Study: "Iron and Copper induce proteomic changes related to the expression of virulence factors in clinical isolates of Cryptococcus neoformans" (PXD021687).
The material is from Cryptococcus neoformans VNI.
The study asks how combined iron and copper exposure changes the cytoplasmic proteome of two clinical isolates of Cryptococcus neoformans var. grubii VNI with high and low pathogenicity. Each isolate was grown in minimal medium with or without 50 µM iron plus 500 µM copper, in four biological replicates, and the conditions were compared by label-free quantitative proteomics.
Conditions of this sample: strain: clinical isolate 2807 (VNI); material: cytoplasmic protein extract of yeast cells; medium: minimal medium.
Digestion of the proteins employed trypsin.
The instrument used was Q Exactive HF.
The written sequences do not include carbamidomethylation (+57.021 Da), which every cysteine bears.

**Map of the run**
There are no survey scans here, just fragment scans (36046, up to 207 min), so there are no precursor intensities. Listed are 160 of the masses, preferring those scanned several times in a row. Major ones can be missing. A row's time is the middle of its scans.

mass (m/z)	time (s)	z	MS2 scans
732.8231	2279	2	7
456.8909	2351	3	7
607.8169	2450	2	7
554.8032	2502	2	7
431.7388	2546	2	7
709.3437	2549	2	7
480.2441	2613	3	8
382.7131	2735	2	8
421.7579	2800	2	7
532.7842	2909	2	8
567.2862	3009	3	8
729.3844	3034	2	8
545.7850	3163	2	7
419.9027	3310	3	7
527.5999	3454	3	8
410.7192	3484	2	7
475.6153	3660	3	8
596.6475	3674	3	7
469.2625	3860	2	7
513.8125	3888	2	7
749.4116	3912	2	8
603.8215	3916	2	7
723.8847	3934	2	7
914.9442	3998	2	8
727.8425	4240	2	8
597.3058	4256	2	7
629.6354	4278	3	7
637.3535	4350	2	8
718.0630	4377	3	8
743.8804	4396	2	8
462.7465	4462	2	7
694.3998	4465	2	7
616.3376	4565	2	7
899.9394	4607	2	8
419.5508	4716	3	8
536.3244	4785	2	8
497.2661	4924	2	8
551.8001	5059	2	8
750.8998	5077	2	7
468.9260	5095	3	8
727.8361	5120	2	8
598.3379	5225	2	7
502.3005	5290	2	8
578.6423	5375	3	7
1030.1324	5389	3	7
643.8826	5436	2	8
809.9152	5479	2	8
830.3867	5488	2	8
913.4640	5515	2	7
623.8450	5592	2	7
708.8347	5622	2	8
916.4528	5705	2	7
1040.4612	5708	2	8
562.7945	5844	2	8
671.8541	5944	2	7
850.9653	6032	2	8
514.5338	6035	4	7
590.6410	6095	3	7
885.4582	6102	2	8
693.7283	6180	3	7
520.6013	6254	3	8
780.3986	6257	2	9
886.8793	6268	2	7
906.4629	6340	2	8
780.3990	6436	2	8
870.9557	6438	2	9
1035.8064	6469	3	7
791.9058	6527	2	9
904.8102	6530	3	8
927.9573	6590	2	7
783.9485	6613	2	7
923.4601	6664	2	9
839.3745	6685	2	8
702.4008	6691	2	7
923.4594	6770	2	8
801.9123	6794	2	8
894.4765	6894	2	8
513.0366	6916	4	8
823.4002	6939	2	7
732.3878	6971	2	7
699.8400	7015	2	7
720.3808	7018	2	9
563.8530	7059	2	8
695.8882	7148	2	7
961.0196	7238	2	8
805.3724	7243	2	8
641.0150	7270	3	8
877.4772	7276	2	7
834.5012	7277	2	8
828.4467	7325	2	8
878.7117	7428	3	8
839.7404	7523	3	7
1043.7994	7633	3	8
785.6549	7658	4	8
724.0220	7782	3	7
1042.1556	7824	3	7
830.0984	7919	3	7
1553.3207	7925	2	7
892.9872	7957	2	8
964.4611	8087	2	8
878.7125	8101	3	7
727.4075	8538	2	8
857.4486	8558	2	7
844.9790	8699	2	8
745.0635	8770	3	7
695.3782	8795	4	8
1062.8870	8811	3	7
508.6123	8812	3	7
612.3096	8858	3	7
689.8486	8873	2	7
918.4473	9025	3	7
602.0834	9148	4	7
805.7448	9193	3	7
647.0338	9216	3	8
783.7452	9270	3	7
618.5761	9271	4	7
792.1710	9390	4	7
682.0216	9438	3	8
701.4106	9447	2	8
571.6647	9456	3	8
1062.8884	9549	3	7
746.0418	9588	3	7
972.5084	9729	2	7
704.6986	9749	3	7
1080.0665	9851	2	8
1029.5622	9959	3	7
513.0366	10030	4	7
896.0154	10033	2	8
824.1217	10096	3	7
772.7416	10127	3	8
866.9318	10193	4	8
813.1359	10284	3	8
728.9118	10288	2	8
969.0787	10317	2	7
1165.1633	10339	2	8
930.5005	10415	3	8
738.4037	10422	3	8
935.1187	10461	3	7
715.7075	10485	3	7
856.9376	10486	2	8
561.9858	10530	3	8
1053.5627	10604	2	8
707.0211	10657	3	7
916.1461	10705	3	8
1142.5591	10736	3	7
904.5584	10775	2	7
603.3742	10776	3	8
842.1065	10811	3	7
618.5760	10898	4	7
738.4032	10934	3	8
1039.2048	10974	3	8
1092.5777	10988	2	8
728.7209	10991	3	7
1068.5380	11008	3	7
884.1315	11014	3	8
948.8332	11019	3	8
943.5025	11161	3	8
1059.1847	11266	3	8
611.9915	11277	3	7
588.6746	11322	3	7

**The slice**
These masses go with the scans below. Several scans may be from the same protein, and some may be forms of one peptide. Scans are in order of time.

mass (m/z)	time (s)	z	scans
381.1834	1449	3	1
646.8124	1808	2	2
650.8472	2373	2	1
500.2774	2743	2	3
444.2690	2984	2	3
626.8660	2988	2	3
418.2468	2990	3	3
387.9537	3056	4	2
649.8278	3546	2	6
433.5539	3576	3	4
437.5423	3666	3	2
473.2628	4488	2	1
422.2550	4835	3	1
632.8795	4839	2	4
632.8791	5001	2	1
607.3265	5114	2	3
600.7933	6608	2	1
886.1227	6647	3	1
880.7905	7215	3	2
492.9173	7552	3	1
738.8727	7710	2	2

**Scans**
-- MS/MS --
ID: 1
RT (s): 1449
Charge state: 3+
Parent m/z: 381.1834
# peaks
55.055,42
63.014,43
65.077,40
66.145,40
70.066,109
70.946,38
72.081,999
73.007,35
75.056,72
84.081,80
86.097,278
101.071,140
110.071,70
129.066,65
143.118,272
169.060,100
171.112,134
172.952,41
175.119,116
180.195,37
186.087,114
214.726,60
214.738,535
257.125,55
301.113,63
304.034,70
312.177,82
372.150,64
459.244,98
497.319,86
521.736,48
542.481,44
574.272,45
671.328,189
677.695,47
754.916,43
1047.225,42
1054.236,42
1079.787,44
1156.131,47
Best candidate: VAGQDPDFHR
Probability: 0.99
Close rivals: none
Protein: Catalase (CNAG_04981, J9VLB9)
Ions assigned:
70.07 Imm-P
72.08 Imm-V
101.07 Imm-Q
110.07 Imm-H
129.07 internal AG
143.12 a2
171.11 b2
175.12 y1
186.09 internal GQ
257.13 internal AGQ
301.11 internal GQD
312.18 y2
372.15 internal AGQD
459.24 y3
521.74 y9^2
574.27 y4
671.33 y5

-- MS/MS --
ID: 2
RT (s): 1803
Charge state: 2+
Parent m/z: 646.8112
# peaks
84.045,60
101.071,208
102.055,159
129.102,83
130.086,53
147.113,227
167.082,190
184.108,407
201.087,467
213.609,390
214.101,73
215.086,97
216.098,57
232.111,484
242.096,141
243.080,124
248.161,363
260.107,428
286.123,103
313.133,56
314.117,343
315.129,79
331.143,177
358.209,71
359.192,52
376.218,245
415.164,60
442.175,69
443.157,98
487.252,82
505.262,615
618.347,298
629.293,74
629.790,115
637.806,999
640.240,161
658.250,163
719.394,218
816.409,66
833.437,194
Best candidate: QMAENTIEQTK
Probability: 0.99
Close rivals: none
Protein: Catalase (CNAG_04981, J9VLB9)
Ions assigned:
84.05 Imm-E-18
101.07 a1
102.06 Imm-E
129.10 y1-18
130.09 y1-17
147.11 y1
201.09 internal AE
216.10 internal NT
232.11 a2
242.10 b2-18
243.08 b2-17
248.16 y2
260.11 b2
313.13 b3-18
314.12 b3-17
315.13 internal AEN
331.14 b3
358.21 y3-18
359.19 y3-17
376.22 y3
442.18 b4-18
443.16 b4-17
487.25 y4-18
505.26 y4
618.35 y5
637.81 precursor-18^2
658.25 b6-17
719.39 y6
816.41 y7-17
833.44 y7

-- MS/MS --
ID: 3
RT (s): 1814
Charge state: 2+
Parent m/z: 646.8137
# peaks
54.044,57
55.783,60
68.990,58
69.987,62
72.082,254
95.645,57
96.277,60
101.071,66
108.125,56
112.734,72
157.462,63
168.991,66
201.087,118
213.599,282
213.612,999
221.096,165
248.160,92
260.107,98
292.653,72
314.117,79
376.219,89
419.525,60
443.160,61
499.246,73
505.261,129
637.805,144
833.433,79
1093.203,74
Same precursor as scan 2 and at about the same time. The peaks in common include scan 2's b2, y2, y3, y4 and y7.
Best candidate: QMAENTIEQTK
Probability: 0.99
Close rivals: none
Protein: Catalase (CNAG_04981, J9VLB9)
Ions assigned:
101.07 a1
248.16 y2
260.11 b2
314.12 b3-17
376.22 y3
443.16 b4-17
505.26 y4
637.81 precursor-18^2
833.43 y7

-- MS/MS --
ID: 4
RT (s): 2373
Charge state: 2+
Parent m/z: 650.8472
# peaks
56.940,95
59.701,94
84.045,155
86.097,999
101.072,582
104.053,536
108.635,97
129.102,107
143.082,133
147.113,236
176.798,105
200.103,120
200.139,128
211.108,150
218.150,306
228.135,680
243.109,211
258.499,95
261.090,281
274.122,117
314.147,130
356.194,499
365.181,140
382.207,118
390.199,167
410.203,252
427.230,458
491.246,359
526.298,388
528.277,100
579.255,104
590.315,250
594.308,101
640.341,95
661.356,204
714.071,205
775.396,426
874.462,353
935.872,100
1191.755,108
Best candidate: LNQAVNAVTGDAK
Probability: 0.99
Close rivals: none
Protein: Catalase (CNAG_04981, J9VLB9)
Ions assigned:
84.05 Imm-Q-17
86.10 Imm-L/I
101.07 Imm-Q
129.10 y1-18
147.11 y1
200.10 internal QA
200.14 a2
211.11 b2-17
218.15 y2
228.14 b2
243.11 internal NQ
314.15 internal NQA
356.19 b3
390.20 y4
410.20 b4-17
427.23 b4
491.25 y5
526.30 b5
528.28 y11-18^2
590.32 y6
594.31 y12^2
640.34 b6
661.36 y7
775.40 y8
874.46 y9

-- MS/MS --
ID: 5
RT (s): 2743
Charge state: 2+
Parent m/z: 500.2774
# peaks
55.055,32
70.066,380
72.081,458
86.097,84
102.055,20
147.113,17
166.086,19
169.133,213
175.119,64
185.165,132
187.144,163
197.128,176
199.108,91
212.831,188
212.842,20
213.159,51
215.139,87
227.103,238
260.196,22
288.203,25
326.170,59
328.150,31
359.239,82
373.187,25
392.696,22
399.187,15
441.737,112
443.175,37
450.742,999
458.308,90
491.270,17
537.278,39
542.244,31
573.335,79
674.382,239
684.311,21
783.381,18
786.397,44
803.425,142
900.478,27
Best candidate: VPETDVALR
Probability: 0.99
Close rivals: none
Protein: Catalase (CNAG_04981, J9VLB9)
Ions assigned:
70.07 Imm-P
72.08 Imm-V
86.10 Imm-L/I
102.06 Imm-E
169.13 a2
175.12 y1
197.13 b2
199.11 internal PE-28
227.10 internal PE
288.20 y2
326.17 b3
328.15 internal PET
359.24 y3
441.74 y8-18^2
443.18 internal PETD
450.74 y8^2
458.31 y4
491.27 precursor-18^2
542.24 b5
573.34 y5
674.38 y6
786.40 y7-17
803.43 y7
900.48 y8

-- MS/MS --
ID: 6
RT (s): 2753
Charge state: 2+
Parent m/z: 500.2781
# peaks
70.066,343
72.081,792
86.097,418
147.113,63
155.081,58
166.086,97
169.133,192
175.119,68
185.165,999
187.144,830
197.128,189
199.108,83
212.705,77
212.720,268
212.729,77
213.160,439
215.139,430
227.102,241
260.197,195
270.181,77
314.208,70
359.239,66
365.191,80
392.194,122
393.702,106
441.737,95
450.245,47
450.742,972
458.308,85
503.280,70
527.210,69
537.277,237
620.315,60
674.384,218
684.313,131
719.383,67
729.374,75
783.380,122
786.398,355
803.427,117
Same precursor as scan 5 and at about the same time. Recurring here: that scan's b2, y1, y3, y4, y6, y7 and y8^2.
Best candidate: VPETDVALR
Probability: 0.99
Close rivals: none
Protein: Catalase (CNAG_04981, J9VLB9)
Ions assigned:
70.07 Imm-P
72.08 Imm-V
86.10 Imm-L/I
169.13 a2
175.12 y1
197.13 b2
199.11 internal PE-28
227.10 internal PE
359.24 y3
393.70 y7-17^2
441.74 y8-18^2
450.74 y8^2
458.31 y4
674.38 y6
786.40 y7-17
803.43 y7

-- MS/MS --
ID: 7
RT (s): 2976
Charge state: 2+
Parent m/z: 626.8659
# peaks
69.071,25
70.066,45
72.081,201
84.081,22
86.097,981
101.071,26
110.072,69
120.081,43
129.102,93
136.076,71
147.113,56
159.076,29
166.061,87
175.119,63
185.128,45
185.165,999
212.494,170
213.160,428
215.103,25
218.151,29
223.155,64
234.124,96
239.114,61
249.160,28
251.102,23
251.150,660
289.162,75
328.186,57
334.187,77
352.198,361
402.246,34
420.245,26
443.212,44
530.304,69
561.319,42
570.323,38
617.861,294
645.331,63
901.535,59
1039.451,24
Best candidate: LHTPLTGITTAK
Probability: 0.99
Close rivals: none
Protein: Catalase (CNAG_04981, J9VLB9)
Ions assigned:
70.07 Imm-P
84.08 Imm-K-17
86.10 Imm-L/I
110.07 Imm-H
129.10 y1-18
147.11 y1
159.08 internal TG
218.15 y2
223.16 a2
239.11 internal HT
251.15 b2
334.19 b3-18
352.20 b3
420.25 y4
561.32 y11-18^2
570.32 y11^2
617.86 precursor-18^2
901.54 y9

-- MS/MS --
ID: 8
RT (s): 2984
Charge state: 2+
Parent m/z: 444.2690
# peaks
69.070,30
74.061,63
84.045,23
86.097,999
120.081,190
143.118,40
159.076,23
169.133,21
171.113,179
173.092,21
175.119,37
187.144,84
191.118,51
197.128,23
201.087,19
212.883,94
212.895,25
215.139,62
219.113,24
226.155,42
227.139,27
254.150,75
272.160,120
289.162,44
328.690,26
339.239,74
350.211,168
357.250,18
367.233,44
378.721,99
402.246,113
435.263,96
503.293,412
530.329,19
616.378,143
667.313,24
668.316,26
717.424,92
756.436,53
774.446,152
Best candidate: IGTLTLNR
Probability: 0.99
Close rivals: none
Protein: Catalase (CNAG_04981, J9VLB9)
Ions assigned:
74.06 Imm-T
86.10 Imm-L/I
143.12 a2
159.08 internal GT
171.11 b2
175.12 y1
187.14 internal TL-28
197.13 internal TL-18
215.14 internal TL
254.15 b3-18
272.16 b3
289.16 y2
350.21 y6-18^2
367.23 b4-18
378.72 y7-18^2
402.25 y3
435.26 precursor-18^2
503.29 y4
616.38 y5
717.42 y6
756.44 y7-18
774.45 y7

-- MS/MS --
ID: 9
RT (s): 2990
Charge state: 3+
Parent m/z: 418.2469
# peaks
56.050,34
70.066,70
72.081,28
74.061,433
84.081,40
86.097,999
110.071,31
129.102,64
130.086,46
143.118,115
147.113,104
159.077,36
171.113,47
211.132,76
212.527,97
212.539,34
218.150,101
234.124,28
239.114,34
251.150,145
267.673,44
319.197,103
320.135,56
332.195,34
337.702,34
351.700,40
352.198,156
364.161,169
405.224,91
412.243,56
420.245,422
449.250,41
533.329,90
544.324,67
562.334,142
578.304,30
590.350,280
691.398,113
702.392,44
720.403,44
Same neutral mass as scan 7, in a different charge state and at about the same time. Recurring here: scan 7's b2, b3, y1, y2 and y4.
Best candidate: LHTPLTGITTAK
Probability: 0.99
Close rivals: none
Protein: Catalase (CNAG_04981, J9VLB9)
Ions assigned:
70.07 Imm-P
74.06 y1^2
84.08 Imm-K-17
86.10 Imm-L/I
110.07 Imm-H
129.10 y1-18
130.09 y1-17
143.12 internal GI-28
147.11 y1
159.08 internal TG
171.11 internal GI
218.15 y2
239.11 internal HT
251.15 b2
319.20 y3
332.20 b6^2
351.70 b7-18^2
352.20 b3
412.24 precursor-18^3
420.25 y4
449.25 b4
533.33 y5
544.32 b5-18
562.33 b5
590.35 y6
691.40 y7
702.39 b7-18
720.40 b7

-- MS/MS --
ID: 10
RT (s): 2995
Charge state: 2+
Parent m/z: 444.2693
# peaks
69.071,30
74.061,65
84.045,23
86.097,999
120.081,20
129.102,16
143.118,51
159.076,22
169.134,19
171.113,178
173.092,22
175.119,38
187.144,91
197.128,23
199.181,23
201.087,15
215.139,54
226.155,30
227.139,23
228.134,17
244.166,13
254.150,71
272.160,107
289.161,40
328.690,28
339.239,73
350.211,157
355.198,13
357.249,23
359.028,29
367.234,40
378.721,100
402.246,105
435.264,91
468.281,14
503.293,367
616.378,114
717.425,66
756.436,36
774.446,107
The same precursor as scan 8 and at about the same time. The peaks in common include scan 8's b3, y1, y2, y3, y4, y5, y6 and y7.
Best candidate: IGTLTLNR
Probability: 0.99
Close rivals: none
Protein: Catalase (CNAG_04981, J9VLB9)
Ions assigned:
74.06 Imm-T
86.10 Imm-L/I
143.12 a2
159.08 internal GT
171.11 b2
175.12 y1
187.14 internal TL-28
197.13 internal TL-18
215.14 internal TL
228.13 internal LN
244.17 a3
254.15 b3-18
272.16 b3
289.16 y2
350.21 y6-18^2
367.23 b4-18
378.72 y7-18^2
402.25 y3
435.26 precursor-18^2
468.28 b5-18
503.29 y4
616.38 y5
717.43 y6
756.44 y7-18
774.45 y7

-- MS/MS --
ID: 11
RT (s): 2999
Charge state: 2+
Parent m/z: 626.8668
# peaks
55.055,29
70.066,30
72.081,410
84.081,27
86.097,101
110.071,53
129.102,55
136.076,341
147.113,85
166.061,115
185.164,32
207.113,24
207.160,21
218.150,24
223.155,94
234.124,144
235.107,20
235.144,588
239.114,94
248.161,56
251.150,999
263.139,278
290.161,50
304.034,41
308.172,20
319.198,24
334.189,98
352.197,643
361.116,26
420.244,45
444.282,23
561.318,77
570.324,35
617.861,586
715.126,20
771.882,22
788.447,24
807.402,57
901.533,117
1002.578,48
Same neutral mass as scan 9, at another charge and at about the same time. Recurring here: scan 9's b2, b3, y1, y2, y3 and y4.
Best candidate: LHTPLTGITTAK
Probability: 0.99
Close rivals: none
Protein: Catalase (CNAG_04981, J9VLB9)
Ions assigned:
70.07 Imm-P
84.08 Imm-K-17
86.10 Imm-L/I
110.07 Imm-H
129.10 y1-18
147.11 y1
218.15 y2
223.16 a2
239.11 internal HT
251.15 b2
319.20 y3
334.19 b3-18
352.20 b3
420.24 y4
561.32 y11-18^2
570.32 y11^2
617.86 precursor-18^2
901.53 y9
1002.58 y10

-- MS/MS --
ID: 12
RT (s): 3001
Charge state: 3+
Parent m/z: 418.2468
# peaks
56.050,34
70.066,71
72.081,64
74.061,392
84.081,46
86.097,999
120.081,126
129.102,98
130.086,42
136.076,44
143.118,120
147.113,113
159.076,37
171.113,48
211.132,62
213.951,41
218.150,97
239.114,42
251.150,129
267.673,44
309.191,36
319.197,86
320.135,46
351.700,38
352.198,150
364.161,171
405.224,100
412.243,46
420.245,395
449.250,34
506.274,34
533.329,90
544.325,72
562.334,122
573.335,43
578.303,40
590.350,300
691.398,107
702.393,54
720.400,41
The same precursor as scan 9 and at about the same time. The peaks in common include that scan's y1, y1^2, y2, y3, y4, y5, y6 and y7.
Best candidate: LHTPLTGITTAK
Probability: 0.99
Close rivals: none
Protein: Catalase (CNAG_04981, J9VLB9)
Ions assigned:
70.07 Imm-P
74.06 y1^2
84.08 Imm-K-17
86.10 Imm-L/I
129.10 y1-18
130.09 y1-17
143.12 internal GI-28
147.11 y1
159.08 internal TG
171.11 internal GI
218.15 y2
239.11 internal HT
251.15 b2
319.20 y3
351.70 b7-18^2
352.20 b3
412.24 precursor-18^3
420.25 y4
449.25 b4
533.33 y5
544.33 b5-18
562.33 b5
590.35 y6
691.40 y7
702.39 b7-18
720.40 b7

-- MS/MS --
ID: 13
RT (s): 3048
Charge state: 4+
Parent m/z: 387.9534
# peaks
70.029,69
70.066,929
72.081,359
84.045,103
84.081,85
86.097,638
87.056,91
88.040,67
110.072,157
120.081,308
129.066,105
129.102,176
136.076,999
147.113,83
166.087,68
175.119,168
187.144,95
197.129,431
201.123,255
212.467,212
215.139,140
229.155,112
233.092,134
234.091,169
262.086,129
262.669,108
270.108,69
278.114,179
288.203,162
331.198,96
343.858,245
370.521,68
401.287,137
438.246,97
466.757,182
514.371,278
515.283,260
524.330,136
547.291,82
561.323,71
Best candidate: EIYNPGDVHHLVR
Probability: 0.99
Close rivals: none
Protein: C-8 sterol isomerase (CNAG_00854, J9VMS8)
Ions assigned:
70.07 Imm-P
72.08 Imm-V
84.05 Imm-E-18
86.10 Imm-L/I
87.06 Imm-N
88.04 Imm-D
110.07 Imm-H
136.08 Imm-Y
175.12 y1
215.14 a2
262.67 y4^2
270.11 internal PGD
278.11 internal YN
331.20 y5^2
343.86 y9^3
438.25 y7^2
466.76 y8^2
515.28 y9^2
524.33 y4

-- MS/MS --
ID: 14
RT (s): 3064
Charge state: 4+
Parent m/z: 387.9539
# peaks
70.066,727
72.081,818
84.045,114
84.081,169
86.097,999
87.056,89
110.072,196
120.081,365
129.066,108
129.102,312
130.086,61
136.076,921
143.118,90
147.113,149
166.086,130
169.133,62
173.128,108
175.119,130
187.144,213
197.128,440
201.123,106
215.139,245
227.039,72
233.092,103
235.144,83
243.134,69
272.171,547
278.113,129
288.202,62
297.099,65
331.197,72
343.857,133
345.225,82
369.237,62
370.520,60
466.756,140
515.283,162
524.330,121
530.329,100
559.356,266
Same precursor as scan 13 and at about the same time. Shared peaks include that scan's y1, y4, y5^2, y8^2, y9^2 and y9^3.
Best candidate: EIYNPGDVHHLVR
Probability: 0.99
Close rivals: none
Protein: C-8 sterol isomerase (CNAG_00854, J9VMS8)
Ions assigned:
70.07 Imm-P
72.08 Imm-V
84.05 Imm-E-18
86.10 Imm-L/I
87.06 Imm-N
110.07 Imm-H
136.08 Imm-Y
175.12 y1
215.14 a2
243.13 b2
278.11 internal YN
331.20 y5^2
343.86 y9^3
466.76 y8^2
515.28 y9^2
524.33 y4

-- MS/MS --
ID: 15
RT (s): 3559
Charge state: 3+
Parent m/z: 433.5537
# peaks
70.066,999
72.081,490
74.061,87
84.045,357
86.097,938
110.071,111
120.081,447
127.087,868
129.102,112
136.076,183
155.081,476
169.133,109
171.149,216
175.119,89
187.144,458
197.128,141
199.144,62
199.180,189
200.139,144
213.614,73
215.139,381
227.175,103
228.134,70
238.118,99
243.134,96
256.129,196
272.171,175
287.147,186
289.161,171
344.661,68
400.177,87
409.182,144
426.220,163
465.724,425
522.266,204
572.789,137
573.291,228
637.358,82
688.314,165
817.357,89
Best candidate: GPTLLEDFHNR
Probability: 0.99
Close rivals: none
Protein: Catalase (CNAG_04981, J9VLB9)
Ions assigned:
70.07 Imm-P
74.06 Imm-T
84.05 Imm-E-18
86.10 Imm-L/I
110.07 Imm-H
120.08 Imm-F
127.09 a2
155.08 b2
175.12 y1
187.14 internal TL-28
197.13 internal TL-18
199.18 internal LL-28
213.61 y3^2
215.14 internal TL
227.18 internal LL
228.13 a3
238.12 b3-18
243.13 internal LE
256.13 b3
287.15 y4^2
289.16 y2
344.66 y5^2
400.18 y6-18^2
409.18 y6^2
426.22 y3
465.72 y7^2
522.27 y8^2
572.79 y9^2
573.29 y4
688.31 y5
817.36 y6

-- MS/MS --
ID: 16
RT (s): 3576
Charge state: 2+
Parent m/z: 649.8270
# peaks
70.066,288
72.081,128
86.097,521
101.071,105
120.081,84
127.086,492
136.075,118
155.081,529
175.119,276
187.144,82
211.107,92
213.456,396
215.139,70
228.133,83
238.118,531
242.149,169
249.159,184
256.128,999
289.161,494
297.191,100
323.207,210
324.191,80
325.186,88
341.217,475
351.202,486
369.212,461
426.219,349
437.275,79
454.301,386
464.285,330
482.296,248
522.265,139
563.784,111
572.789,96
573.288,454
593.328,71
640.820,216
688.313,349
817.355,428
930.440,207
Same neutral mass as scan 15, in a different charge state and at about the same time. The peaks in common include that scan's y1, y2, y3, y4, y5, y6, y8^2 and y9^2.
Best candidate: GPTLLEDFHNR
Probability: 0.99
Close rivals: none
Protein: Catalase (CNAG_04981, J9VLB9)
Ions assigned:
70.07 Imm-P
86.10 Imm-L/I
120.08 Imm-F
127.09 a2
155.08 b2
175.12 y1
187.14 internal TL-28
215.14 internal TL
228.13 a3
238.12 b3-18
256.13 b3
289.16 y2
341.22 a4
351.20 b4-18
369.21 b4
426.22 y3
454.30 a5
464.29 b5-18
482.30 b5
522.27 y8^2
563.78 y9-18^2
572.79 y9^2
573.29 y4
593.33 b6-18
640.82 precursor-18^2
688.31 y5
817.36 y6
930.44 y7

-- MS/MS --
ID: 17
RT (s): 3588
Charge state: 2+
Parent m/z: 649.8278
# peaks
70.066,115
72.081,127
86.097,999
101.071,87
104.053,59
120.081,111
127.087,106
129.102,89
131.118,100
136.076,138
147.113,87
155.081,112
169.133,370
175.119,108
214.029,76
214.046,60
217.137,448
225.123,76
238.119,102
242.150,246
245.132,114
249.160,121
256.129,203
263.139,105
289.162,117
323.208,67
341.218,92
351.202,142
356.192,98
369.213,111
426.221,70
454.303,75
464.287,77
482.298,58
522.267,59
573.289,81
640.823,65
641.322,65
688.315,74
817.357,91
The same precursor as scan 16 and at about the same time. Recurring here: scan 16's b5, y1, y2, y3, y4, y5, y6 and y8^2.
Best candidate: GPTLLEDFHNR
Probability: 0.99
Close rivals: none
Protein: Catalase (CNAG_04981, J9VLB9)
Ions assigned:
70.07 Imm-P
86.10 Imm-L/I
120.08 Imm-F
127.09 a2
155.08 b2
175.12 y1
238.12 b3-18
256.13 b3
289.16 y2
341.22 a4
351.20 b4-18
369.21 b4
426.22 y3
454.30 a5
464.29 b5-18
482.30 b5
522.27 y8^2
573.29 y4
640.82 precursor-18^2
641.32 precursor-18^2 iso1
688.32 y5
817.36 y6

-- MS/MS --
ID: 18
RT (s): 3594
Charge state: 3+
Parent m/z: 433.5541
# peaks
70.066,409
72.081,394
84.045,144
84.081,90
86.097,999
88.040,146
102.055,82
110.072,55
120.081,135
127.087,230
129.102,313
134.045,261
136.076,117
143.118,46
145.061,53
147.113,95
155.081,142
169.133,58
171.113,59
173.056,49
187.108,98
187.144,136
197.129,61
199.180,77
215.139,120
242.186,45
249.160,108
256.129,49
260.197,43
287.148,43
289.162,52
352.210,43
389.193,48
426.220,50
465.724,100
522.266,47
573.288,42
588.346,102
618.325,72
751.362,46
The same neutral mass as scan 17, in a different charge state and at about the same time. Recurring here: scan 17's b2, b3, y2, y3, y4 and y8^2.
Best candidate: GPTLLEDFHNR
Probability: 0.99
Close rivals: none
Protein: Catalase (CNAG_04981, J9VLB9)
Ions assigned:
70.07 Imm-P
84.05 Imm-E-18
86.10 Imm-L/I
88.04 Imm-D
102.06 Imm-E
110.07 Imm-H
120.08 Imm-F
127.09 a2
155.08 b2
187.14 internal TL-28
197.13 internal TL-18
215.14 internal TL
256.13 b3
287.15 y4^2
289.16 y2
426.22 y3
465.72 y7^2
522.27 y8^2
573.29 y4

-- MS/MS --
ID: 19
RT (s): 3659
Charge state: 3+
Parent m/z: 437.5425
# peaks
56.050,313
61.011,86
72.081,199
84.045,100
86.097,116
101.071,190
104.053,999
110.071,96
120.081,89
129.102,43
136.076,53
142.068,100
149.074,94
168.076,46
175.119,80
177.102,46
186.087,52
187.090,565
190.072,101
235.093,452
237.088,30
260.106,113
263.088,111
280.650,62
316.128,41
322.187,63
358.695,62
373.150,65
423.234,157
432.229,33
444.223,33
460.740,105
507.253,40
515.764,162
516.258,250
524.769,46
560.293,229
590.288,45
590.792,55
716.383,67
Best candidate: MMQGFGVHTFR
Probability: 0.99
Close rivals: none
Protein: Catalase (CNAG_04981, J9VLB9)
Ions assigned:
72.08 Imm-V
84.05 Imm-Q-17
101.07 Imm-Q
104.05 Imm-M
110.07 Imm-H
120.08 Imm-F
175.12 y1
186.09 internal QG
235.09 a2
260.11 internal MQ
263.09 b2
280.65 y4^2
322.19 y2
358.70 y6^2
423.23 y3
432.23 y7^2
460.74 y8^2
515.76 y9-18^2
516.26 y9-17^2
524.77 y9^2
560.29 y4
590.29 y10^2
590.79 y10^2 iso1
716.38 y6

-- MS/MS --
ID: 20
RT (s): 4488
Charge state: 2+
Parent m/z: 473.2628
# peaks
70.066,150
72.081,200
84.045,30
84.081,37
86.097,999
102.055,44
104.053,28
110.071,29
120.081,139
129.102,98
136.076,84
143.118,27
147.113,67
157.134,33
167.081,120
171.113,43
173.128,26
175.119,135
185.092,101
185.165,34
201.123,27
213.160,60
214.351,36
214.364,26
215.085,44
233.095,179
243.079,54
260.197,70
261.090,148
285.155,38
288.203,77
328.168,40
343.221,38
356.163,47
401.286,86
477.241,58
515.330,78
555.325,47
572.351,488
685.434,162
Best candidate: EMIGNLLR
Probability: 0.99
Close rivals: none
Protein: C-8 sterol isomerase (CNAG_00854, J9VMS8)
Ions assigned:
84.05 Imm-E-18
86.10 Imm-L/I
102.06 a1
104.05 Imm-M
143.12 internal IG-28
171.11 internal IG
175.12 y1
233.10 a2
243.08 b2-18
261.09 b2
285.16 internal IGN
288.20 y2
343.22 y6^2
356.16 b3-18
401.29 y3
515.33 y4
555.33 y5-17
572.35 y5
685.43 y6

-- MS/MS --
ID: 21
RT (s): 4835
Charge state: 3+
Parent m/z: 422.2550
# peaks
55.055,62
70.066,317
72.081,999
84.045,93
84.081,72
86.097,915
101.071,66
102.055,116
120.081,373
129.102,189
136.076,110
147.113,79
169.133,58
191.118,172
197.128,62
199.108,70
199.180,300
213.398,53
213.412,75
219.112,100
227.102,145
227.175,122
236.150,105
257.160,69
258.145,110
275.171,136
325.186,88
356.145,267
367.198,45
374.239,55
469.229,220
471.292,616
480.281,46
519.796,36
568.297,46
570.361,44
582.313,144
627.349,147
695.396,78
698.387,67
Best candidate: IIPEELVPVQK
Probability: 0.50
Close rivals: LIPEELVPVQK, probability 0.50
Protein: Catalase (CNAG_04981, J9VLB9)
Ions assigned (top candidate):
70.07 Imm-P
72.08 Imm-V
84.05 Imm-E-18
84.08 Imm-K-17
86.10 Imm-L/I
101.07 Imm-Q
102.06 Imm-E
129.10 y1-18
147.11 y1
169.13 internal VP-28
197.13 internal VP
199.11 internal PE-28
199.18 a2
227.10 internal PE
227.18 b2
236.15 y4^2
257.16 y2-18
258.15 y2-17
275.17 y2
325.19 internal PVQ
356.15 internal PEE
374.24 y3
469.23 internal IPEE
471.29 y4
519.80 y9^2
568.30 internal PEELV
570.36 y5
582.31 b5
695.40 b6

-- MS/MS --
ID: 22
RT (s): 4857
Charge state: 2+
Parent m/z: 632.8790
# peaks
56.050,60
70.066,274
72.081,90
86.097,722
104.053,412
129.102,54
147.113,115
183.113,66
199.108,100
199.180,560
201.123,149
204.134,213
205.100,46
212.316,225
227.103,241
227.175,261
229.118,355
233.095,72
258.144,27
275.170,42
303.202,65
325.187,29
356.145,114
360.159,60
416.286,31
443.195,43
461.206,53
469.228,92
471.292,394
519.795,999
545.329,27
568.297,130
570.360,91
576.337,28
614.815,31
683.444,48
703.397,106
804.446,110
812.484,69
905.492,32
Best candidate: IIPEELVPVQK
Probability: 0.50
Close rivals: LIPEELVPVQK, probability 0.50
Protein: Catalase (CNAG_04981, J9VLB9)
Ions assigned (top candidate):
70.07 Imm-P
72.08 Imm-V
86.10 Imm-L/I
129.10 y1-18
147.11 y1
199.11 internal PE-28
199.18 a2
227.10 internal PE
227.18 b2
258.14 y2-17
275.17 y2
325.19 internal PVQ
356.15 internal PEE
469.23 internal IPEE
471.29 y4
519.80 y9^2
568.30 internal PEELV
570.36 y5
576.34 y10^2
683.44 y6
812.48 y7
Probably co-isolated: LDMTTASELVGK (2+), giving y2 204.13, b2 229.12, y3 303.20, b3 360.16, y4 416.29, b4 461.21, y5 545.33, y7 703.40, y8 804.45, y9 905.49

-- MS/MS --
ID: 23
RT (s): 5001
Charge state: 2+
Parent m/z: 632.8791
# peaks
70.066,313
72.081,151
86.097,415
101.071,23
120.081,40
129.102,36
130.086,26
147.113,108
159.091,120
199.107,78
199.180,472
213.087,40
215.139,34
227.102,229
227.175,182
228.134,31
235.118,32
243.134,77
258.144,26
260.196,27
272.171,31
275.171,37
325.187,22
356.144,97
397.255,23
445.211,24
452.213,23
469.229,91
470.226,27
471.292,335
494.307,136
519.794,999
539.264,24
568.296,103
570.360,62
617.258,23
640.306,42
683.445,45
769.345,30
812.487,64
Best candidate: IIPEELVPVQK
Probability: 0.50
Close rivals: LIPEELVPVQK, probability 0.50
Protein: Catalase (CNAG_04981, J9VLB9)
Ions assigned (top candidate):
70.07 Imm-P
72.08 Imm-V
86.10 Imm-L/I
101.07 Imm-Q
129.10 y1-18
130.09 y1-17
147.11 y1
199.11 internal PE-28
199.18 a2
215.14 internal EL-28
227.10 internal PE
227.18 b2
228.13 internal VQ
243.13 internal EL
258.14 y2-17
275.17 y2
325.19 internal PVQ
356.14 internal PEE
469.23 internal IPEE
471.29 y4
519.79 y9^2
568.30 internal PEELV
570.36 y5
683.45 y6
812.49 y7

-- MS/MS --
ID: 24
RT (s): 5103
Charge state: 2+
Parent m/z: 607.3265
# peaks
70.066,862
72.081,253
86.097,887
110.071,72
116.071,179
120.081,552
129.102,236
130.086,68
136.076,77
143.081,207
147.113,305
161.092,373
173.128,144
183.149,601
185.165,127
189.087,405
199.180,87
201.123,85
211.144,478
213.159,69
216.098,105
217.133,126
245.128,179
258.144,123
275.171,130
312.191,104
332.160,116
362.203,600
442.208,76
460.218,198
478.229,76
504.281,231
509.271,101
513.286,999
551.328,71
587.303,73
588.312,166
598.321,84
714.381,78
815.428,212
Best candidate: STPLTTYFGVK
Probability: 0.90
Close rivals: none
Protein: Catalase (CNAG_04981, J9VLB9)
Ions assigned:
70.07 Imm-P
72.08 Imm-V
86.10 Imm-L/I
120.08 Imm-F
129.10 y1-18
130.09 y1-17
136.08 Imm-Y
147.11 y1
161.09 a2
183.15 internal PL-28
189.09 b2
211.14 internal PL
258.14 a3
312.19 internal TPL
504.28 y9-18^2
513.29 y9^2
598.32 precursor-18^2
714.38 y6
815.43 y7

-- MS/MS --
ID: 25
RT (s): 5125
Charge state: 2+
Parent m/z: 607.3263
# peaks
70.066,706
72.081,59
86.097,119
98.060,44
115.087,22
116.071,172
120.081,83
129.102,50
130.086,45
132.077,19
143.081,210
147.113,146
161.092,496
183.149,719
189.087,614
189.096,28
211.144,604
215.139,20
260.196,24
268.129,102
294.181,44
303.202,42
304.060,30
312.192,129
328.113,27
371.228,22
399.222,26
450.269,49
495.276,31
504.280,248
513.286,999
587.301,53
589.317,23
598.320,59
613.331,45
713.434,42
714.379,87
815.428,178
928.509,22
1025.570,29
The same precursor as scan 24 and at about the same time. The peaks in common include that scan's b2, y1, y6, y7 and y9^2.
Best candidate: STPLTTYFGVK
Probability: 0.99
Close rivals: none
Protein: Catalase (CNAG_04981, J9VLB9)
Ions assigned:
70.07 Imm-P
72.08 Imm-V
86.10 Imm-L/I
120.08 Imm-F
129.10 y1-18
130.09 y1-17
147.11 y1
161.09 a2
183.15 internal PL-28
189.09 b2
211.14 internal PL
215.14 internal LT
268.13 b3-18
294.18 internal TPL-18
303.20 y3
312.19 internal TPL
371.23 a4
399.22 b4
450.27 y4
504.28 y9-18^2
513.29 y9^2
598.32 precursor-18^2
613.33 y5
714.38 y6
815.43 y7
928.51 y8
1025.57 y9

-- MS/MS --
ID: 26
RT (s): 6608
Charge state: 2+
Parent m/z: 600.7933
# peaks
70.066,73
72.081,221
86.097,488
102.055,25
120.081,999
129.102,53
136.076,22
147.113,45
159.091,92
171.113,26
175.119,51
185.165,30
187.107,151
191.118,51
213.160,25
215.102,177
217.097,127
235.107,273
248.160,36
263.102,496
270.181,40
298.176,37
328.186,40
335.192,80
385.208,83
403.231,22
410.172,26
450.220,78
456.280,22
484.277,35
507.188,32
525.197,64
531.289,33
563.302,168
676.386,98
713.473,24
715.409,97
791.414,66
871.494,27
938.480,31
Best candidate: FDFDILDSTK
Probability: 0.99
Close rivals: none
Protein: Catalase (CNAG_04981, J9VLB9)
Ions assigned:
86.10 Imm-L/I
120.08 Imm-F
129.10 y1-18
147.11 y1
235.11 a2
248.16 y2
263.10 b2
335.19 y3
410.17 b3
450.22 y4
507.19 b4-18
525.20 b4
563.30 y5
676.39 y6
791.41 y7
938.48 y8

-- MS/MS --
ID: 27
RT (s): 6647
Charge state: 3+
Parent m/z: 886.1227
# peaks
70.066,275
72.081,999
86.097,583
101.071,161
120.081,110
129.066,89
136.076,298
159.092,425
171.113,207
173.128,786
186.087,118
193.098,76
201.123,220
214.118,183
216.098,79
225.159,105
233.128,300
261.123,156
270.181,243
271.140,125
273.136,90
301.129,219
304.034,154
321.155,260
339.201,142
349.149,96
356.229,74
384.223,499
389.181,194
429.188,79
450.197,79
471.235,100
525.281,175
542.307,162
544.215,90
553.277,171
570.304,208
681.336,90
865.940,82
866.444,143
Best candidate: LGVNWQDLPINRPICPVM(+15.99)TNFR
Probability: 0.60
Close rivals: none
Protein: Catalase (CNAG_04981, J9VLB9), if the peptide is right
Ions assigned:
70.07 Imm-P
72.08 Imm-V
86.10 Imm-L/I
101.07 Imm-Q
120.08 Imm-F
159.09 Imm-W
171.11 b2
214.12 internal VN
216.10 internal TN
270.18 b3
271.14 internal GVN
273.14 internal NW-28
301.13 internal NW
356.23 a4
384.22 b4
429.19 internal NWQ
542.31 a5
544.22 internal NWQD
553.28 b5-17
570.30 b5
681.34 b6-17
865.94 y14^2
866.44 y14^2 iso1

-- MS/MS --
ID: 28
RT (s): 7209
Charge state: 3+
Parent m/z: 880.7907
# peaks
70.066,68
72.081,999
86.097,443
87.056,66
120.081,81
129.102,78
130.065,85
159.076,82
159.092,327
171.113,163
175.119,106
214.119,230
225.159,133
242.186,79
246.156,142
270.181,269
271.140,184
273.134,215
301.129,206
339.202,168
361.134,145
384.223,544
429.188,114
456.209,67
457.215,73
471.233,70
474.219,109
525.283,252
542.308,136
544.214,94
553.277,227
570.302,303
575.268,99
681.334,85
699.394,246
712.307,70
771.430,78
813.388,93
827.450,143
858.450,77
Best candidate: LGVNWQDLPINRPICPVMTNFR
Probability: 0.90
Close rivals: none
Protein: Catalase (CNAG_04981, J9VLB9)
Ions assigned:
70.07 Imm-P
72.08 Imm-V
86.10 Imm-L/I
87.06 Imm-N
120.08 Imm-F
159.09 Imm-W
171.11 b2
175.12 y1
214.12 internal VN
242.19 a3
270.18 b3
271.14 internal GVN
273.13 internal NW-28
301.13 internal NW
384.22 b4
429.19 internal NWQ
457.22 internal GVNW
542.31 a5
544.21 internal NWQD
553.28 b5-17
570.30 b5
681.33 b6-17
813.39 b7

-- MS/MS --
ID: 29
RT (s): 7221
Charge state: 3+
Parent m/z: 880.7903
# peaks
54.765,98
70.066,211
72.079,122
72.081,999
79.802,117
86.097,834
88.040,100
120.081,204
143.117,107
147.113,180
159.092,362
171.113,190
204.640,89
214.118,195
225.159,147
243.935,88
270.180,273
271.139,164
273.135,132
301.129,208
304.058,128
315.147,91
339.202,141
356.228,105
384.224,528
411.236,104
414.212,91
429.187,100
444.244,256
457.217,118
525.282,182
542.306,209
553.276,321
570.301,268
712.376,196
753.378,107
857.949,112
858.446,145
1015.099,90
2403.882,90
The same precursor as scan 28 and at about the same time. Shared peaks include scan 28's b2, b3, b4 and b5.
Best candidate: LGVNWQDLPINRPICPVMTNFR
Probability: 0.60
Close rivals: none
Protein: Catalase (CNAG_04981, J9VLB9), if the peptide is right
Ions assigned:
70.07 Imm-P
72.08 Imm-V
86.10 Imm-L/I
88.04 Imm-D
120.08 Imm-F
143.12 a2
159.09 Imm-W
171.11 b2
214.12 internal VN
270.18 b3
271.14 internal GVN
273.14 internal NW-28
301.13 internal NW
315.15 internal WQ
356.23 a4
384.22 b4
429.19 internal NWQ
457.22 internal GVNW
542.31 a5
553.28 b5-17
570.30 b5
857.95 y14^2
858.45 y14^2 iso1

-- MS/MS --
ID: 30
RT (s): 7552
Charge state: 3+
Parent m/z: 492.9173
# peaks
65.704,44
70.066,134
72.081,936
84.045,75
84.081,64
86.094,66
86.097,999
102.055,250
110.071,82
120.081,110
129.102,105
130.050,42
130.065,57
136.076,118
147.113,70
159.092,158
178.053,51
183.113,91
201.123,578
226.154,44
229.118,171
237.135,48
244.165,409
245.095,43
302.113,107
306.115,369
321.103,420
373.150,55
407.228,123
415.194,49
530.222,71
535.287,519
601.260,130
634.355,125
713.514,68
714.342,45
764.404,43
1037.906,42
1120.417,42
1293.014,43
Best candidate: DLWDAIEVGAYPK
Probability: 0.99
Close rivals: none
Protein: Catalase (CNAG_04981, J9VLB9)
Ions assigned:
70.07 Imm-P
72.08 Imm-V
84.05 Imm-E-18
84.08 Imm-K-17
86.10 Imm-L/I
102.06 Imm-E
129.10 y1-18
136.08 Imm-Y
147.11 y1
159.09 Imm-W
201.12 a2
226.15 y2-18
229.12 b2
244.17 y2
302.11 internal WD
373.15 internal WDA
407.23 y3
415.19 b3
530.22 b4
535.29 y5
601.26 b5
634.36 y6
714.34 b6

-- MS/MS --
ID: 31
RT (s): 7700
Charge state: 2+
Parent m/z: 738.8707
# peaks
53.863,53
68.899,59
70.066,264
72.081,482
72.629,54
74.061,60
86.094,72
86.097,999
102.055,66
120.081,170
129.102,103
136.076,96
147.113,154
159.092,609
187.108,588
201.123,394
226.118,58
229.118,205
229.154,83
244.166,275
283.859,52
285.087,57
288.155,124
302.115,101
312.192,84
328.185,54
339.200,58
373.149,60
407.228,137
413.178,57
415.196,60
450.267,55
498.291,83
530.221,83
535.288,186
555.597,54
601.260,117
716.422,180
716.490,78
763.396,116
The same neutral mass as scan 30, in a different charge state, but 2 min later. The peaks in common include scan 30's b2, b3, b4, b5, y1, y2, y3 and y5.
Best candidate: DLWDAIEVGAYPK
Probability: 0.99
Close rivals: none
Protein: Catalase (CNAG_04981, J9VLB9)
Ions assigned:
70.07 Imm-P
72.08 Imm-V
86.10 Imm-L/I
102.06 Imm-E
129.10 y1-18
136.08 Imm-Y
147.11 y1
159.09 Imm-W
201.12 a2
229.12 b2
244.17 y2
302.12 internal WD
373.15 internal WDA
407.23 y3
415.20 b3
530.22 b4
535.29 y5
601.26 b5
763.40 y7

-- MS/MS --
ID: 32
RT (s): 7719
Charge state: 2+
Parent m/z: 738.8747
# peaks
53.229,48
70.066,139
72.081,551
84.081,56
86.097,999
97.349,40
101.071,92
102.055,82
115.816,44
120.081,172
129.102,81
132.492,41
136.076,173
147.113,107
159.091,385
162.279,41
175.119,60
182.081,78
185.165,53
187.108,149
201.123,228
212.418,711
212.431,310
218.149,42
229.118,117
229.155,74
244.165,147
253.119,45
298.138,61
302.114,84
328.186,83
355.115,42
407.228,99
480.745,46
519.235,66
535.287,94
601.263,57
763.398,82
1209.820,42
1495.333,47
The same neutral mass as scan 30, at another charge, but 3 min later. Recurring here: that scan's b2, b5, y1, y2, y3 and y5.
Best candidate: DLWDAIEVGAYPK
Probability: 0.99
Close rivals: none
Protein: Catalase (CNAG_04981, J9VLB9)
Ions assigned:
70.07 Imm-P
72.08 Imm-V
84.08 Imm-K-17
86.10 Imm-L/I
102.06 Imm-E
129.10 y1-18
136.08 Imm-Y
147.11 y1
159.09 Imm-W
201.12 a2
229.12 b2
244.17 y2
302.11 internal WD
407.23 y3
535.29 y5
601.26 b5
763.40 y7

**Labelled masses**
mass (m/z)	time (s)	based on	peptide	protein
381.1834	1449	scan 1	VAGQDPDFHR	Catalase (J9VLB9)
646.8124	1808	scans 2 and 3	QMAENTIEQTK	Catalase (J9VLB9)
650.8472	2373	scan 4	LNQAVNAVTGDAK	Catalase (J9VLB9)
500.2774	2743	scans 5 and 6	VPETDVALR	Catalase (J9VLB9)
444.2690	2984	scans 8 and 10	IGTLTLNR	Catalase (J9VLB9)
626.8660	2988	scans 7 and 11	LHTPLTGITTAK	Catalase (J9VLB9)
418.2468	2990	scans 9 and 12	LHTPLTGITTAK	Catalase (J9VLB9)
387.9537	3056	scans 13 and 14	EIYNPGDVHHLVR	C-8 sterol isomerase (J9VMS8)
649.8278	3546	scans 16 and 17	GPTLLEDFHNR	Catalase (J9VLB9)
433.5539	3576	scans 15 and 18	GPTLLEDFHNR	Catalase (J9VLB9)
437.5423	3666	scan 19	MMQGFGVHTFR	Catalase (J9VLB9)
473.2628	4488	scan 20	EMIGNLLR	C-8 sterol isomerase (J9VMS8)
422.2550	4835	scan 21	IIPEELVPVQK (I or L uncertain)	Catalase (J9VLB9)
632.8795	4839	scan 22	IIPEELVPVQK (I or L uncertain)	Catalase (J9VLB9)
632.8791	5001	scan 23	IIPEELVPVQK (I or L uncertain)	Catalase (J9VLB9)
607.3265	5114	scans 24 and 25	STPLTTYFGVK	Catalase (J9VLB9)
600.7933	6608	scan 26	FDFDILDSTK	Catalase (J9VLB9)
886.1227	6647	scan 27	LGVNWQDLPINRPICPVM(+15.99)TNFR (uncertain)	Catalase (J9VLB9), if the peptide is right
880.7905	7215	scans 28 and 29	LGVNWQDLPINRPICPVMTNFR	Catalase (J9VLB9)
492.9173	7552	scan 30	DLWDAIEVGAYPK	Catalase (J9VLB9)
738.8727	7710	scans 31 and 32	DLWDAIEVGAYPK	Catalase (J9VLB9)

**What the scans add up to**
- Scans 1, 2, 3, 4, 5, 6, 7, 8, 9, 10, 11, 12, 15, 16, 17, 18, 19, 21, 22, 23, 24, 25, 26, 28, 30, 31 and 32: 13 peptides of Catalase (CNAG_04981, J9VLB9). These scans cover residues 5-17, 20-50, 55-65, 94-105, 222-232, 264-273, 275-287, 303-331 and 377-398 of its 714 residues. Scans 27 and 29 may belong here too.
- Scans 13, 14 and 20: 2 peptides of C-8 sterol isomerase (CNAG_00854, J9VMS8). These scans cover residues 178-190 and 243-250 of its 253 residues.